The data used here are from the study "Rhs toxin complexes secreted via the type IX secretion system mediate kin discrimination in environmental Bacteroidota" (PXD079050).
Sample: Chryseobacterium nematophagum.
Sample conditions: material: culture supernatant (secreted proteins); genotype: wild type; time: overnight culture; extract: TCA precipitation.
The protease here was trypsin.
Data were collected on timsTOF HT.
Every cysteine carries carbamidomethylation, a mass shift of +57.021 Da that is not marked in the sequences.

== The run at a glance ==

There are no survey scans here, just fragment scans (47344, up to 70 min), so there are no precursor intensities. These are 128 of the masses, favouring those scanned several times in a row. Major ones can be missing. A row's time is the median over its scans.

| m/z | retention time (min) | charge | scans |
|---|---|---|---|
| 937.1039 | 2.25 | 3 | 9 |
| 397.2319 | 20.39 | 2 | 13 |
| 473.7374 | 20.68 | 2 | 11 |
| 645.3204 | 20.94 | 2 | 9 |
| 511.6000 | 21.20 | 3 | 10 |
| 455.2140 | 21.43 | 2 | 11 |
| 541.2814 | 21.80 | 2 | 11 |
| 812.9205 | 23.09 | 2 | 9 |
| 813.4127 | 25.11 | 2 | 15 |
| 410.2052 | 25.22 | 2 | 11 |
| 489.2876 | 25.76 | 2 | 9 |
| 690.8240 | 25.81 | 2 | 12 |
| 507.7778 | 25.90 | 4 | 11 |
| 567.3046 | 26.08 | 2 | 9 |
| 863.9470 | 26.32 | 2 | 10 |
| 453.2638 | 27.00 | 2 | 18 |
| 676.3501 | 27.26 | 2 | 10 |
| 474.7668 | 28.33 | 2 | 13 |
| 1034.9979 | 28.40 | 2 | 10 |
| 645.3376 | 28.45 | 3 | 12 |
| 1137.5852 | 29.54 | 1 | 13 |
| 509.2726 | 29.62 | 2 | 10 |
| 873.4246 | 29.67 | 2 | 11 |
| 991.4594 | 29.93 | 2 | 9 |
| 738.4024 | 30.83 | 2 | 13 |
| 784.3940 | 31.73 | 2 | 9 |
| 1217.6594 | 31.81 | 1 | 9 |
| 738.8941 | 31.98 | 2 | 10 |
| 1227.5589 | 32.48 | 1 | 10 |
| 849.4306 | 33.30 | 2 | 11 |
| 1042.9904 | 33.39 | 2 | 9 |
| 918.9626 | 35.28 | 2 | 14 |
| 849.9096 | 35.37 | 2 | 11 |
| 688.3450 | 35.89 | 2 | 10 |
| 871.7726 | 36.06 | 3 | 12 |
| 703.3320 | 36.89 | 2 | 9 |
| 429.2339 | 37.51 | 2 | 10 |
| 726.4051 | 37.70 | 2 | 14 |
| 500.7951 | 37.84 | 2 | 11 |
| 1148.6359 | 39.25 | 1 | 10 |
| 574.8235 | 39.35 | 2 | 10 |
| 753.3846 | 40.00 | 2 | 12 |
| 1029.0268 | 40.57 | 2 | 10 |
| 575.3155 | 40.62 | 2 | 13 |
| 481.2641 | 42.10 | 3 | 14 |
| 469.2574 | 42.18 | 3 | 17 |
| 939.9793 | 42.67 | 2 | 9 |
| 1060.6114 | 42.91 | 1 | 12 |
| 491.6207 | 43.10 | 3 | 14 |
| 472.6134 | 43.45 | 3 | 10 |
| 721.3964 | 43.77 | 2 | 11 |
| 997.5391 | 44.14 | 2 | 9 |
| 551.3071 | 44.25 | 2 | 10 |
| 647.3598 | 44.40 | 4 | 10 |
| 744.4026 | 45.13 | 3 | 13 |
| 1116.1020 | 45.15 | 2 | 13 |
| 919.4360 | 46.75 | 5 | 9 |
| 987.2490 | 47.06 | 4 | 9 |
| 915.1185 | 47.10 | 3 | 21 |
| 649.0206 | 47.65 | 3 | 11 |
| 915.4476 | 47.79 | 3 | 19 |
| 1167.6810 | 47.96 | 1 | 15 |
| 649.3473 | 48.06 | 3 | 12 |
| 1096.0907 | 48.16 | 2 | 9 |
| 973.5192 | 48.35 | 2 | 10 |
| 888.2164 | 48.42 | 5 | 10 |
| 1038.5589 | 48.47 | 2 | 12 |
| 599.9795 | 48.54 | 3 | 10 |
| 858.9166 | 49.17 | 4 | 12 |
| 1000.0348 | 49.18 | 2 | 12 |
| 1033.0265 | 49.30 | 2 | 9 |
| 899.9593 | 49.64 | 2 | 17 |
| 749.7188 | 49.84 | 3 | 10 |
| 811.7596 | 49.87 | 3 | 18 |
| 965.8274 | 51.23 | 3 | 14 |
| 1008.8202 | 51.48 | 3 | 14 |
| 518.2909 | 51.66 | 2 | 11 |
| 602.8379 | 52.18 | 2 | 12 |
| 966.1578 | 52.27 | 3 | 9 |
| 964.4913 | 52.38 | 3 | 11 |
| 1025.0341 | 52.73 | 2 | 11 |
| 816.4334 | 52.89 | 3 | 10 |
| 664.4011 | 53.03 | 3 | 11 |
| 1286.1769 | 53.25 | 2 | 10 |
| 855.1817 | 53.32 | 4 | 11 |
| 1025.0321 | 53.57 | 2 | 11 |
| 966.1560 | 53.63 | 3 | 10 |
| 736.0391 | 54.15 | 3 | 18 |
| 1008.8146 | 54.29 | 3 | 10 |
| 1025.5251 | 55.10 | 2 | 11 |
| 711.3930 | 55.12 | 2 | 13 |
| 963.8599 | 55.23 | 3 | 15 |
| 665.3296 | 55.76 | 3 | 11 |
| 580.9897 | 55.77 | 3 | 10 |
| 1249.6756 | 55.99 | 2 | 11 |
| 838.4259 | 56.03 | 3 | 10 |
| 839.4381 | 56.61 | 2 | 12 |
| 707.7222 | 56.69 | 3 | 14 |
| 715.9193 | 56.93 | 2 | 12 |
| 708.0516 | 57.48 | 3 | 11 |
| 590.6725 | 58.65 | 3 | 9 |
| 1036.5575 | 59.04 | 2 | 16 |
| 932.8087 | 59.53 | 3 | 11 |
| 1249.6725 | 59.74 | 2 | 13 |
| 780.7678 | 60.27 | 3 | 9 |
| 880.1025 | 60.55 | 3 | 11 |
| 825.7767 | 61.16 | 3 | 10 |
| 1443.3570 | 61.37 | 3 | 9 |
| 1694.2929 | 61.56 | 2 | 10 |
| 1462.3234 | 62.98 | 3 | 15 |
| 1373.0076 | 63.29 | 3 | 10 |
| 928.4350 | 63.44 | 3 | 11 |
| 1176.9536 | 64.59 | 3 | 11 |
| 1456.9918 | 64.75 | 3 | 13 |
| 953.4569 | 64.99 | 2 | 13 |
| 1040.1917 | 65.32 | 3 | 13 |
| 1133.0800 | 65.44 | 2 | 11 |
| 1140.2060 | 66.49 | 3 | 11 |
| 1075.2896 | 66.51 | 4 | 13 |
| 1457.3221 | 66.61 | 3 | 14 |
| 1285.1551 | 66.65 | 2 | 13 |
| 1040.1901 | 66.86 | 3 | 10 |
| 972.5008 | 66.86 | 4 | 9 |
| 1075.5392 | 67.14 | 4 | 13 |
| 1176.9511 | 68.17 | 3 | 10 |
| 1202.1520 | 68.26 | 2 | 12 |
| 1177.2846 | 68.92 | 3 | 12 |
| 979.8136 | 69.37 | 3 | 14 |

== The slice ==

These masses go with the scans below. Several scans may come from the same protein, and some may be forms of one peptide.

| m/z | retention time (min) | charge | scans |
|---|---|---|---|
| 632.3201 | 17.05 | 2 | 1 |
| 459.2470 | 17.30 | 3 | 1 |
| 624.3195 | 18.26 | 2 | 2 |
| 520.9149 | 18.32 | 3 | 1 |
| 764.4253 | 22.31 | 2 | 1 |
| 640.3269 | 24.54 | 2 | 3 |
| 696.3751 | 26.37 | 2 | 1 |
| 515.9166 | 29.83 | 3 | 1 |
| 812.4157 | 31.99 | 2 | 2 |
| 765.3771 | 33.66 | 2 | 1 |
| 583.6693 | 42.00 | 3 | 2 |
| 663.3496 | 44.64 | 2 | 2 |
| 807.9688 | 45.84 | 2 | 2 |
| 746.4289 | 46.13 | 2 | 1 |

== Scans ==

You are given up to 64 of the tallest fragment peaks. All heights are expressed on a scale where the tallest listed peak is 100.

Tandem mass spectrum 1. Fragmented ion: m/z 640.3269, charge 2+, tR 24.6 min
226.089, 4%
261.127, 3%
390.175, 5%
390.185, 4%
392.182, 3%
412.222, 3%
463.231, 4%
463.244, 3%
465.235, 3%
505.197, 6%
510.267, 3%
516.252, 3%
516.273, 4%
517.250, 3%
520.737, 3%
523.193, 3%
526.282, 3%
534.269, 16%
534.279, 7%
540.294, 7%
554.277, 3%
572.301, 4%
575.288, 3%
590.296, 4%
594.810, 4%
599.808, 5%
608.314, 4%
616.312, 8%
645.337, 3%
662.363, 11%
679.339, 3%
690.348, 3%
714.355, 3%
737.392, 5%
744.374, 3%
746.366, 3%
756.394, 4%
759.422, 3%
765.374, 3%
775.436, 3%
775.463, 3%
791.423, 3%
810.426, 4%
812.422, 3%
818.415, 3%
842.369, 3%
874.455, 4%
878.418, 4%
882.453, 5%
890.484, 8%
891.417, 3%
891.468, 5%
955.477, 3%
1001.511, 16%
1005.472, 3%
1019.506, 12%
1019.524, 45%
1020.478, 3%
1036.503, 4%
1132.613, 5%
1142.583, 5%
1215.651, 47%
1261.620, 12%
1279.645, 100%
Peptide: M[Oxidation]LEDLKAGMQK
Confidence in the match: 99%
Protein: peptidylprolyl isomerase (D1632_09790, A0A3M7LFE4)
Fragment ions:
b2: 261.13
b3: 390.18
y4: 463.23
b4: 505.20
y9++: 510.27
y5-NH3: 517.25
y5: 534.27
y6-NH3: 645.34
y6: 662.36
b6: 746.37
y7: 775.46
y8: 890.48
y9-H2O: 1001.51
b9: 1005.47
y9: 1019.52
y10: 1132.61
parent: 1279.65

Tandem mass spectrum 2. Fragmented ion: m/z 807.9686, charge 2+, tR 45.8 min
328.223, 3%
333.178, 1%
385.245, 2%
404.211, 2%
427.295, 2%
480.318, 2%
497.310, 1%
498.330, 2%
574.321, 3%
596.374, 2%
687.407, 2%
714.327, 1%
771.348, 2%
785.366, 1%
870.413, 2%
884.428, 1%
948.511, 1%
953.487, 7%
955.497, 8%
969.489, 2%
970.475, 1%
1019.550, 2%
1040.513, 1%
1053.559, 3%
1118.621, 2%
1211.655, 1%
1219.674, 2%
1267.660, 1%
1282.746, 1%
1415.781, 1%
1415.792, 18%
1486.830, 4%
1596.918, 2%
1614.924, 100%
Peptide: KAPVTVANFIGLAEGK
Confidence in the match: 99%
Protein: peptidylprolyl isomerase (D1632_09790, A0A3M7LFE4)
Fragment ions:
y3: 333.18
y4: 404.21
b5: 497.31
y6: 574.32
b6: 596.37
y7: 687.41
y9: 948.51
y10: 1019.55
y11: 1118.62
y12: 1219.67
b13: 1282.75
y14: 1415.79
y15: 1486.83
parent: 1614.92

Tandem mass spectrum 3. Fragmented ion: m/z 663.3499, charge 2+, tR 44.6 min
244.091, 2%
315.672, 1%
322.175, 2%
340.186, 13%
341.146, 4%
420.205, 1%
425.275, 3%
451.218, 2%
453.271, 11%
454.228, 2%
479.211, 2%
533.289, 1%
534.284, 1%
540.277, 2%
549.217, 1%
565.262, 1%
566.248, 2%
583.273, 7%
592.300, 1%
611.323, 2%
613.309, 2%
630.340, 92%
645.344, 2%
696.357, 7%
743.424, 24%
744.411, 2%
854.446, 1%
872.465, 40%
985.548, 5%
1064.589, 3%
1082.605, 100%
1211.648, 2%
Peptide: NEPIEIPIGMGR
Confidence in the match: 99%
Protein: peptidylprolyl isomerase (D1632_09790, A0A3M7LFE4)
Fragment ions:
b2: 244.09
y6++: 315.67
internal EPI-H2O: 322.18
internal EPI: 340.19
b3: 341.15
y4: 420.21
internal PIEI: 453.27
b4: 454.23
y5: 533.29
b5-H2O: 565.26
b5-NH3: 566.25
b5: 583.27
y6-NH3: 613.31
y6: 630.34
b6: 696.36
y7: 743.42
y8-H2O: 854.45
y8: 872.47
y9: 985.55
y10-H2O: 1064.59
y10: 1082.61
y11: 1211.65

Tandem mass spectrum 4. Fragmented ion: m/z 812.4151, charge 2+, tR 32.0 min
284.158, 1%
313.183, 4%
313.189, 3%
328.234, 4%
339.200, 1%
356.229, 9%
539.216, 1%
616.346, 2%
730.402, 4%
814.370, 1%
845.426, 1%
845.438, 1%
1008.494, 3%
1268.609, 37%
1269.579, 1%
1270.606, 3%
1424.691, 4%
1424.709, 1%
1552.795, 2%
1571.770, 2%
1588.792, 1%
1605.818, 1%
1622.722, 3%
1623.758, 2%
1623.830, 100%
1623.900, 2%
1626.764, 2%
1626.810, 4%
Peptide: AKGVPYYDGTIFHR
Confidence in the match: 90%
Protein: peptidylprolyl isomerase (D1632_09790, A0A3M7LFE4)
Fragment ions:
a4: 328.23
b4-NH3: 339.20
b4: 356.23
internal PYYD: 539.22
b6: 616.35
y6: 730.40
y7: 845.43
y8: 1008.49
y10: 1268.61
y12: 1424.69
y13: 1552.80
parent: 1623.83

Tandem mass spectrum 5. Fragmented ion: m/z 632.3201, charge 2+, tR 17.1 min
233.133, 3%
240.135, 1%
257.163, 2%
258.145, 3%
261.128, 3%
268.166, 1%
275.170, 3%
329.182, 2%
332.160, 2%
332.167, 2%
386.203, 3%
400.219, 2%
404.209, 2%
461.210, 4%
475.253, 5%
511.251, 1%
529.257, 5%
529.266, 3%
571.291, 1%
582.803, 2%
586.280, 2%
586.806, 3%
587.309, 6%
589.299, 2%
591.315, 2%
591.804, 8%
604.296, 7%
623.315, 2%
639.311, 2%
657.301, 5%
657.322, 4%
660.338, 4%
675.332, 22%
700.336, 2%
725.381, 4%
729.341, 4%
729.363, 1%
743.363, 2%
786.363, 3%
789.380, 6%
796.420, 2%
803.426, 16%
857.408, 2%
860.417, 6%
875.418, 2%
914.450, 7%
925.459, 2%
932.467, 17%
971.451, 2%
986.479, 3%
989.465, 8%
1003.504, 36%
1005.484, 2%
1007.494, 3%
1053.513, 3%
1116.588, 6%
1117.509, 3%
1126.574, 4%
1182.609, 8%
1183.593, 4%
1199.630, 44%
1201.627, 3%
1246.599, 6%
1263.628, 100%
Peptide: M[Oxidation]LAEKAEAEQK
Confidence in the match: 99%
Protein: peptidylprolyl isomerase (D1632_09790, A0A3M7LFE4)
Fragment ions:
a2: 233.13
y2-H2O: 257.16
y2-NH3: 258.15
b2: 261.13
b3-CH4SO: 268.17
y2: 275.17
internal AEK: 329.18
b3: 332.16
y3-H2O: 386.20
internal AEKA: 400.22
y3: 404.21
b4: 461.21
y4: 475.25
b5-H2O: 571.29
y5-H2O: 586.28
b5: 589.30
y5: 604.30
parent-H2O++: 623.32
y6-H2O: 657.32
b6: 660.34
y6: 675.33
b7-CH4SO: 725.38
b7: 789.38
b8-CH4SO: 796.42
y7: 803.43
b8: 860.42
y8-H2O: 914.45
b9-CH4SO: 925.46
y8: 932.47
b9-H2O: 971.45
y9-NH3: 986.48
b9: 989.47
y9: 1003.50
b10-CH4SO: 1053.51
y10: 1116.59
b10: 1117.51
parent: 1263.63

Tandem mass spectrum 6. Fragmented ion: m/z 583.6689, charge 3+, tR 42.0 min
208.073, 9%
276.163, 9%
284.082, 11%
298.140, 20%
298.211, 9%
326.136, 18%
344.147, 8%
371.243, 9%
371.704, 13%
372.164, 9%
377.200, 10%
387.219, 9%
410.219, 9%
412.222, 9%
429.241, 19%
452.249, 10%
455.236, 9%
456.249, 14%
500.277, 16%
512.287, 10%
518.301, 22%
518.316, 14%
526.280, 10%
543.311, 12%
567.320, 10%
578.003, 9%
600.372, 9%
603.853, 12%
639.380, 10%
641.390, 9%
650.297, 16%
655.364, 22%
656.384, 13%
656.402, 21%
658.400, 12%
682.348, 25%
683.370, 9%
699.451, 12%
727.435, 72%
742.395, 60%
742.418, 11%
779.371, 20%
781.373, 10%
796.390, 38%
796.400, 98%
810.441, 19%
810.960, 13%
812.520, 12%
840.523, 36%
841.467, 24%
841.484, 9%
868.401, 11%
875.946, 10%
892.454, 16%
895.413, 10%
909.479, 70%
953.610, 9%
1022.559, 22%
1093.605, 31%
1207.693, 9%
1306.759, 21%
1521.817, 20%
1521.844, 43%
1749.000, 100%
Peptide: KVSEVLALLNDYKTR
Confidence in the match: 99%
Protein: NAD-dependent epimerase/dehydratase family protein (D1632_06615, A0A3M7L951)
Fragment ions:
y2: 276.16
internal LAL: 298.21
y7++: 455.24
b5-NH3: 526.28
b5: 543.31
y4: 567.32
parent-NH3+++: 578.00
y10++: 603.85
b6-NH3: 639.38
b6: 656.40
y5: 682.35
b7: 727.44
y6-NH3: 779.37
y6: 796.39
y14++: 810.96
a8: 812.52
b8: 840.52
y7-NH3: 892.45
y7: 909.48
b9: 953.61
y8: 1022.56
y9: 1093.61
y13: 1521.82

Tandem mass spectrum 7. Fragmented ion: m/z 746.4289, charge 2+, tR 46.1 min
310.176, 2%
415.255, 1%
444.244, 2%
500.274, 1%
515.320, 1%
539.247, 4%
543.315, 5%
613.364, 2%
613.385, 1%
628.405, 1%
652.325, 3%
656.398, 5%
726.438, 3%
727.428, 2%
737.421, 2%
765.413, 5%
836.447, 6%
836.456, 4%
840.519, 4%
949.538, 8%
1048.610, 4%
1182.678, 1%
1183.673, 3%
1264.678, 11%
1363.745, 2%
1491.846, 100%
Relative to scan 6, the neutral mass is about 257.14 Da lighter. The peaks in common include that scan's b5, b6, b7 and b8. Shifted by that mass: that scan's y4 to 310.18 (y2 here), y6 to 539.25 (y4 here), y7 to 652.33 (y5 here), y8 to 765.41 (y6 here), y9 to 836.45 (y7 here).
Peptide: KVSEVLALLNDYK
Confidence in the match: 99%
Protein: NAD-dependent epimerase/dehydratase family protein (D1632_06615, A0A3M7L951)
Fragment ions:
y2: 310.18
b4: 444.24
a5: 515.32
y4: 539.25
b5: 543.32
a6: 628.41
y5: 652.33
b6: 656.40
b7: 727.43
parent-H2O++: 737.42
y6: 765.41
y7: 836.45
b8: 840.52
y8: 949.54
y9: 1048.61
b11: 1182.68
y11: 1264.68
y12: 1363.75
parent: 1491.85

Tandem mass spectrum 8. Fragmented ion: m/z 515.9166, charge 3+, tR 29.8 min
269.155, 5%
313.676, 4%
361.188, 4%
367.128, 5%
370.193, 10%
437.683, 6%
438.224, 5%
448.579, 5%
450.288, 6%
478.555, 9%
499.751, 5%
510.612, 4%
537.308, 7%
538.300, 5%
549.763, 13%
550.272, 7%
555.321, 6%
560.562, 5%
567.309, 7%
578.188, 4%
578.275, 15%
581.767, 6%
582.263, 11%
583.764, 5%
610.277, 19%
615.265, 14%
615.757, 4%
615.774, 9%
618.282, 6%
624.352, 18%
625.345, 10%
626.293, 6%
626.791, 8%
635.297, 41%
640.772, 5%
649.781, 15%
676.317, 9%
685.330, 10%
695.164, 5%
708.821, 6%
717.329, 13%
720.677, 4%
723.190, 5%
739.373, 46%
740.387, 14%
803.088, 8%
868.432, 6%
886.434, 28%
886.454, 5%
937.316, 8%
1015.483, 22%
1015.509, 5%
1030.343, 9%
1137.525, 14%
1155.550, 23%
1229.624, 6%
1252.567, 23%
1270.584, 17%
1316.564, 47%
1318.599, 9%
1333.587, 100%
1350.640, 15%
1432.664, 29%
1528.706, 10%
Peptide: LVNGM[Oxidation]EFDSSFKR
Confidence in the match: 99%
Protein: peptidylprolyl isomerase (D1632_09790, A0A3M7LFE4)
Fragment ions:
y6-H2O++: 361.19
y6++: 370.19
y3: 450.29
y4: 537.31
y10-CH4SO++: 578.28
y9++: 581.77
y10++: 610.28
y5: 624.35
y6: 739.37
y7-H2O: 868.43
y7: 886.43
y8: 1015.48
y10-CH4SO: 1155.55
y11-NH3: 1316.56
y11: 1333.59
y12: 1432.66

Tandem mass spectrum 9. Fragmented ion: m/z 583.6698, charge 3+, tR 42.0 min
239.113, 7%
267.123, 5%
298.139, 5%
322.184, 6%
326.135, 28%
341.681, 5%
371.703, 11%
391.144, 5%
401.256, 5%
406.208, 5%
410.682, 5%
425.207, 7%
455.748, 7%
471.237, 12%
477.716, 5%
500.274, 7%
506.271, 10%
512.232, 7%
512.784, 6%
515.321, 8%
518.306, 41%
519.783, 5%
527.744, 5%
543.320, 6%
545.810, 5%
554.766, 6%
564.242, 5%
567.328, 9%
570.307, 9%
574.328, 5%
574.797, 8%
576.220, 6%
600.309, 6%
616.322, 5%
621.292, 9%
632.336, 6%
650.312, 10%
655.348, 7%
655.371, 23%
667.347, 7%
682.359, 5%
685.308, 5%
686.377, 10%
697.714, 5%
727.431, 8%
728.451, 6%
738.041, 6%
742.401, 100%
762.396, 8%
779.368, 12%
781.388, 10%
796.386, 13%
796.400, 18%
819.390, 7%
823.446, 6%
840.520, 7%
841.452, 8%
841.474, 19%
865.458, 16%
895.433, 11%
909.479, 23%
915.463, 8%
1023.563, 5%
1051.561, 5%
The same precursor as scan 6 and at about the same time. Shared peaks include scan 6's b5, b7, b8, y4, y5, y6 and y7.
Peptide: KVSEVLALLNDYKTR
Confidence in the match: 90%
Protein: NAD-dependent epimerase/dehydratase family protein (D1632_06615, A0A3M7L951)
Fragment ions:
y5++: 341.68
a5: 515.32
b5: 543.32
y4: 567.33
y5: 682.36
b7: 727.43
y6-NH3: 779.37
y6: 796.40
b8: 840.52
y7: 909.48

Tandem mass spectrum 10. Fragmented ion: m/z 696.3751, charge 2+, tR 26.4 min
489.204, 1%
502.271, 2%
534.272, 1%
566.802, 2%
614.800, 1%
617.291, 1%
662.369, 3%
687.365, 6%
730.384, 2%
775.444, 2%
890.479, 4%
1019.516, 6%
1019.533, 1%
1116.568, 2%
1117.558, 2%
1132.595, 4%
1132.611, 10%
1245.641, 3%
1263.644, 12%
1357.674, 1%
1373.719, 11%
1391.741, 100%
Compared with scan 1, this peptide measures about 112.10 Da heavier. Recurring here: that scan's y5, y6, y7, y8, y9 and y10. Shifted by that mass: scan 1's b3 to 502.27 (b4 here), b4 to 617.29 (b5 here), b9 to 1117.56 (b10 here).
Peptide: KMLEDLKAGMQK
Confidence in the match: 99%
Protein: peptidylprolyl isomerase (D1632_09790, A0A3M7LFE4)
Fragment ions:
internal MLED: 489.20
b4: 502.27
y5: 534.27
y10++: 566.80
b11-NH3++: 614.80
b5: 617.29
y6: 662.37
parent-H2O++: 687.37
b6: 730.38
y7: 775.44
y8: 890.48
y9: 1019.52
b10: 1117.56
y10: 1132.61
b11: 1245.64
y11: 1263.64
parent: 1391.74

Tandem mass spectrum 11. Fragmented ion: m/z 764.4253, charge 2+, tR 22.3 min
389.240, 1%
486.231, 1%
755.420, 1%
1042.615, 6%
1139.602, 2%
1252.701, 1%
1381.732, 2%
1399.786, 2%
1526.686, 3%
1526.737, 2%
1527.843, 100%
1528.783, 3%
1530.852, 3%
Peptide: GANDKPKTDIVLEK
Confidence in the match: 90%
Protein: peptidylprolyl isomerase (D1632_09790, A0A3M7LFE4)
Fragment ions:
y3: 389.24
b5: 486.23
parent-H2O++: 755.42
y9: 1042.62
b11: 1139.60
b12: 1252.70
b13: 1381.73
y12: 1399.79
parent: 1527.84

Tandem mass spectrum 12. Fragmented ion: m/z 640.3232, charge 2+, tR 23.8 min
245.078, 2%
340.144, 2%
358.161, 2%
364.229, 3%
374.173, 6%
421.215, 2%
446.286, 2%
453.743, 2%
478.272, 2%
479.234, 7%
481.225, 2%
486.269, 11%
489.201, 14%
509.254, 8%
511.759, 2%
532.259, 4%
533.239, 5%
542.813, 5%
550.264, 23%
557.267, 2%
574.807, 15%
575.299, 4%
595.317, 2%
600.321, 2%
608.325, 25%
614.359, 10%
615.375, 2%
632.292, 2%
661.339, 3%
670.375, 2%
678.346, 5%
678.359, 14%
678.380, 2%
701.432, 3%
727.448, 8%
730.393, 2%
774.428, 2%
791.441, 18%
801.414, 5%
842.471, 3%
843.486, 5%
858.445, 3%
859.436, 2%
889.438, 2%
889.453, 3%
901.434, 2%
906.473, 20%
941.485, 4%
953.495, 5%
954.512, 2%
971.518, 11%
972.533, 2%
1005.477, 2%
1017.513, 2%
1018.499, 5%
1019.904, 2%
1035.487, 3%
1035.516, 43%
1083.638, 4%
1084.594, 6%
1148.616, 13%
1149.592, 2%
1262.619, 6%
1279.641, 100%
Peptide: MLEDLKAGM[Oxidation]QK
Confidence in the match: 99%
Protein: peptidylprolyl isomerase (D1632_09790, A0A3M7LFE4)
Fragment ions:
internal ED: 245.08
internal LED: 358.16
b3: 374.17
b8-NH3++: 421.22
y8++: 453.74
y4: 479.23
y5-CH4SO: 486.27
b4: 489.20
y9-H2O++: 509.25
y5-NH3: 533.24
y5: 550.26
y10++: 574.81
parent-CH4SO++: 608.33
y6-NH3: 661.34
y6: 678.36
y7-CH4SO: 727.45
b6: 730.39
y7-NH3: 774.43
y7: 791.44
b7: 801.41
y8-CH4SO: 842.47
b8: 858.45
y8-NH3: 889.44
y8: 906.47
b9-CH4SO: 941.49
y9-CH4SO: 971.52
b9: 1005.48
y9-H2O: 1017.51
y9-NH3: 1018.50
y9: 1035.52
y10: 1148.62
parent: 1279.64

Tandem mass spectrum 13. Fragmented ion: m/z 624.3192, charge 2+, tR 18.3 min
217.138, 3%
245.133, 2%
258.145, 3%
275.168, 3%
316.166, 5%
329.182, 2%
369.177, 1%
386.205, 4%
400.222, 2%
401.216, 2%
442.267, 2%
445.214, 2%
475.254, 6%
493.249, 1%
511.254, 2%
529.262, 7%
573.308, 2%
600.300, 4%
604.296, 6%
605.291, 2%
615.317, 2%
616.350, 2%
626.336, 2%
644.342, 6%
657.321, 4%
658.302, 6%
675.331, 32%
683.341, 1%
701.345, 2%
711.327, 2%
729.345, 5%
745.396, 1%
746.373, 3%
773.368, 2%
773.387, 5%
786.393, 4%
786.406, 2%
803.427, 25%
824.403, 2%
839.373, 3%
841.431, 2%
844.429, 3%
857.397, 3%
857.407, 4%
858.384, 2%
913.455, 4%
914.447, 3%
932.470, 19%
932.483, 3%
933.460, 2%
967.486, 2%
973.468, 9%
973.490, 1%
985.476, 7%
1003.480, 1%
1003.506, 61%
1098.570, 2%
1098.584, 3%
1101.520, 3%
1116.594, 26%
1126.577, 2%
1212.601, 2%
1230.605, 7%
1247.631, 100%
Relative to scan 5, the neutral mass is about 16.00 Da lighter. Shared peaks include that scan's y2, y4, y5, y6, y7, y8, y9 and y10. Moved by the same mass: that scan's b2 to 245.13, b3 to 316.17, b4 to 445.21, b5 to 573.31, b6 to 644.34.
Peptide: MLAEKAEAEQK
Confidence in the match: 99%
Protein: peptidylprolyl isomerase (D1632_09790, A0A3M7LFE4)
Fragment ions:
a2: 217.14
b2: 245.13
y2-NH3: 258.15
y2: 275.17
b3: 316.17
internal AEK: 329.18
y3-H2O: 386.21
internal AEKA: 400.22
internal LAEK: 442.27
b4: 445.21
y4: 475.25
y9-H2O++: 493.25
b5: 573.31
y5: 604.30
parent-H2O++: 615.32
a6: 616.35
b6-H2O: 626.34
b6: 644.34
y6-H2O: 657.32
y6-NH3: 658.30
y6: 675.33
a7: 745.40
b7: 773.39
y7-NH3: 786.39
y7: 803.43
b8: 844.43
y8-H2O: 914.45
y8: 932.47
b9: 973.47
y9: 1003.51
y10-H2O: 1098.58
b10: 1101.52
y10: 1116.59
parent: 1247.63

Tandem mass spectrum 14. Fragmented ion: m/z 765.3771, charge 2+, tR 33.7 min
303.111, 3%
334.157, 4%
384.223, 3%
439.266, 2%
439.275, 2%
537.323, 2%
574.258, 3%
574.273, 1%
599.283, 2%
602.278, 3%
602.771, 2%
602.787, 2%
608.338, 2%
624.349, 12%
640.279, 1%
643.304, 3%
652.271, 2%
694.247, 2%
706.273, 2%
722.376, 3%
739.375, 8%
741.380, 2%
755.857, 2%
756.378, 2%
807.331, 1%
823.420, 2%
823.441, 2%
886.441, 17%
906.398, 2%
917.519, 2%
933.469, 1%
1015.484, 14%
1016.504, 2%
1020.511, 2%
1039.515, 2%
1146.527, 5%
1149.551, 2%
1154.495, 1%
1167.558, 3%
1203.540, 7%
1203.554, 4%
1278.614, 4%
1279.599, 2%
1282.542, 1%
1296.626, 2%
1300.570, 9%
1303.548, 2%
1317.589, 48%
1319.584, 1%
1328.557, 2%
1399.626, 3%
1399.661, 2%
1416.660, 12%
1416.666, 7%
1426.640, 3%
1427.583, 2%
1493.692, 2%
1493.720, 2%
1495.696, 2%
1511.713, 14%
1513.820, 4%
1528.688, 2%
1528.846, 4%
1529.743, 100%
Against scan 8, the neutral mass is about 15.99 Da lighter. Recurring here: scan 8's y5, y6, y7 and y8. Shifted by that mass, divided by the ion's charge: scan 8's y10++ to 602.28, y11 to 1317.59, y12 to 1416.66.
Peptide: LVNGMEFDSSFKR
Confidence in the match: 99%
Protein: peptidylprolyl isomerase (D1632_09790, A0A3M7LFE4)
Fragment ions:
internal NGM: 303.11
b4: 384.22
y10++: 602.28
y5: 624.35
y6: 739.38
y7: 886.44
b8: 906.40
y8: 1015.48
y9: 1146.53
y10: 1203.54
y11-NH3: 1300.57
y11: 1317.59
y12-NH3: 1399.63
y12: 1416.66
parent: 1529.74

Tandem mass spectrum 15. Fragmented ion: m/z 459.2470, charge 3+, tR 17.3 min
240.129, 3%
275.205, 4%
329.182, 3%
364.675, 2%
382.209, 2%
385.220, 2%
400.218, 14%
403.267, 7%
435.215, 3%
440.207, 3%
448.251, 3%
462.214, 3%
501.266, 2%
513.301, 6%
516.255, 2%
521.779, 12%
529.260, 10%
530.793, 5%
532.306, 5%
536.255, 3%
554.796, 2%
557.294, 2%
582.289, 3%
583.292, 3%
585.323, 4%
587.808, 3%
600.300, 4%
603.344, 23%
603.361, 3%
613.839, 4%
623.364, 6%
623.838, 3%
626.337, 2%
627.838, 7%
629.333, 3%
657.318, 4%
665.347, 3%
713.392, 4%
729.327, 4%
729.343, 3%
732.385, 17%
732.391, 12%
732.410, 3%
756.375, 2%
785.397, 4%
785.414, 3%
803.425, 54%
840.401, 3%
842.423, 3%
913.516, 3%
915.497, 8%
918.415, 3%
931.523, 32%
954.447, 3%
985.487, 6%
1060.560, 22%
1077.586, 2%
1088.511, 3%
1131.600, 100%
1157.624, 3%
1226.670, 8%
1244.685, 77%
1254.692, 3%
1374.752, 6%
Compared with scan 13, the neutral mass is about 128.10 Da heavier. Moved by the same mass: that scan's y2 to 403.27 (y3 here), y4 to 603.34 (y5 here), y5 to 732.39 (y6 here), y6 to 803.43 (y7 here), y7 to 931.52 (y8 here).
Peptide: MLAEKAEAEQKK
Confidence in the match: 99%
Protein: peptidylprolyl isomerase (D1632_09790, A0A3M7LFE4)
Fragment ions:
y2: 275.21
internal AEK: 329.18
internal AEKA: 400.22
y3: 403.27
y9-H2O++: 521.78
y9++: 530.79
y4: 532.31
y10-H2O++: 557.29
y5: 603.34
y11-H2O++: 613.84
b6-H2O: 626.34
y6: 732.39
y7-H2O: 785.41
y7: 803.43
y8-H2O: 913.52
y8: 931.52
y9: 1060.56
y10: 1131.60
y11-H2O: 1226.67
y11: 1244.69

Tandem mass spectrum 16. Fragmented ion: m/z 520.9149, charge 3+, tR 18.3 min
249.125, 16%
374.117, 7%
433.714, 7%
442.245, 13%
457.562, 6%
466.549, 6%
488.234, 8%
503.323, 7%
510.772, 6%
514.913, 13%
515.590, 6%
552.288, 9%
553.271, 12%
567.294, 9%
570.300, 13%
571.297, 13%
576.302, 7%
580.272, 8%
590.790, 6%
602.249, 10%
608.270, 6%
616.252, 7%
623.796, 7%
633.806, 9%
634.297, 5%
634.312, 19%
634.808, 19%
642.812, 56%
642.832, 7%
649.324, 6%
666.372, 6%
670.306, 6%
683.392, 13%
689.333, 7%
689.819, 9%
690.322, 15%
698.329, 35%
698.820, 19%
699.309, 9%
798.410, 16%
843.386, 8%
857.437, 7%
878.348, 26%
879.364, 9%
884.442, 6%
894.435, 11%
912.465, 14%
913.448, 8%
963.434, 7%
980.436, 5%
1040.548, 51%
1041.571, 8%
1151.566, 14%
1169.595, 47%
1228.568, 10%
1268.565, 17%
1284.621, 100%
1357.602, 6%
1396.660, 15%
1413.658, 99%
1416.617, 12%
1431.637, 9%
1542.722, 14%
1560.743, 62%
Peptide: FEDEKNDLQHTGK
Confidence in the match: 99%
Protein: peptidylprolyl isomerase (D1632_09790, A0A3M7LFE4)
Fragment ions:
a2: 249.13
internal EDE: 374.12
y4: 442.25
parent-H2O+++: 514.91
y5-H2O: 552.29
y5-NH3: 553.27
y5: 570.30
y10-H2O++: 576.30
y11-H2O++: 633.81
y11-NH3++: 634.30
y11++: 642.81
b11-H2O++: 670.31
y6: 683.39
y12-H2O++: 698.33
b12-H2O++: 698.82
b12-NH3++: 699.31
y7: 798.41
b7: 878.35
y8-H2O: 894.44
y8: 912.47
y9: 1040.55
y10-H2O: 1151.57
y10: 1169.60
y11: 1284.62
b11: 1357.60
y12: 1413.66

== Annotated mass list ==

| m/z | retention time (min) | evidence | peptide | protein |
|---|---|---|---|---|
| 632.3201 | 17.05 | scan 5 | M[Oxidation]LAEKAEAEQK | peptidylprolyl isomerase (A0A3M7LFE4) |
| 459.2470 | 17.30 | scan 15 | MLAEKAEAEQKK | peptidylprolyl isomerase (A0A3M7LFE4) |
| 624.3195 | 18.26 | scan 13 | MLAEKAEAEQK | peptidylprolyl isomerase (A0A3M7LFE4) |
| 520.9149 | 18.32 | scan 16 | FEDEKNDLQHTGK | peptidylprolyl isomerase (A0A3M7LFE4) |
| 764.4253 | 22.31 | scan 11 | GANDKPKTDIVLEK | peptidylprolyl isomerase (A0A3M7LFE4) |
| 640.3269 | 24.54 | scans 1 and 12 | MLEDLKAGM[Oxidation]QK | peptidylprolyl isomerase (A0A3M7LFE4) |
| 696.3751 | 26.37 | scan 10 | KMLEDLKAGMQK | peptidylprolyl isomerase (A0A3M7LFE4) |
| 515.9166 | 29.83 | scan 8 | LVNGM[Oxidation]EFDSSFKR | peptidylprolyl isomerase (A0A3M7LFE4) |
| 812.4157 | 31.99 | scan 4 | AKGVPYYDGTIFHR | peptidylprolyl isomerase (A0A3M7LFE4) |
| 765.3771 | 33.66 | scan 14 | LVNGMEFDSSFKR | peptidylprolyl isomerase (A0A3M7LFE4) |
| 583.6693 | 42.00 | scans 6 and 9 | KVSEVLALLNDYKTR | NAD-dependent epimerase/dehydratase family protein (A0A3M7L951) |
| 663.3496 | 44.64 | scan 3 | NEPIEIPIGMGR | peptidylprolyl isomerase (A0A3M7LFE4) |
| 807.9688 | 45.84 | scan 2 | KAPVTVANFIGLAEGK | peptidylprolyl isomerase (A0A3M7LFE4) |
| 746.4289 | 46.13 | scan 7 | KVSEVLALLNDYK | NAD-dependent epimerase/dehydratase family protein (A0A3M7L951) |

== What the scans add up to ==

- Scans 1, 2, 3, 4, 5, 8, 10, 11, 12, 13, 14, 15 and 16: 10 peptides of peptidylprolyl isomerase (D1632_09790, A0A3M7LFE4). These scans cover residues 43-58, 65-78, 102-114, 167-180, 212-234 and 266-290 of its 343 residues.
- Scans 6, 7 and 9: 2 peptides of NAD-dependent epimerase/dehydratase family protein (D1632_06615, A0A3M7L951). These scans cover residues 210-224 of its 377 residues.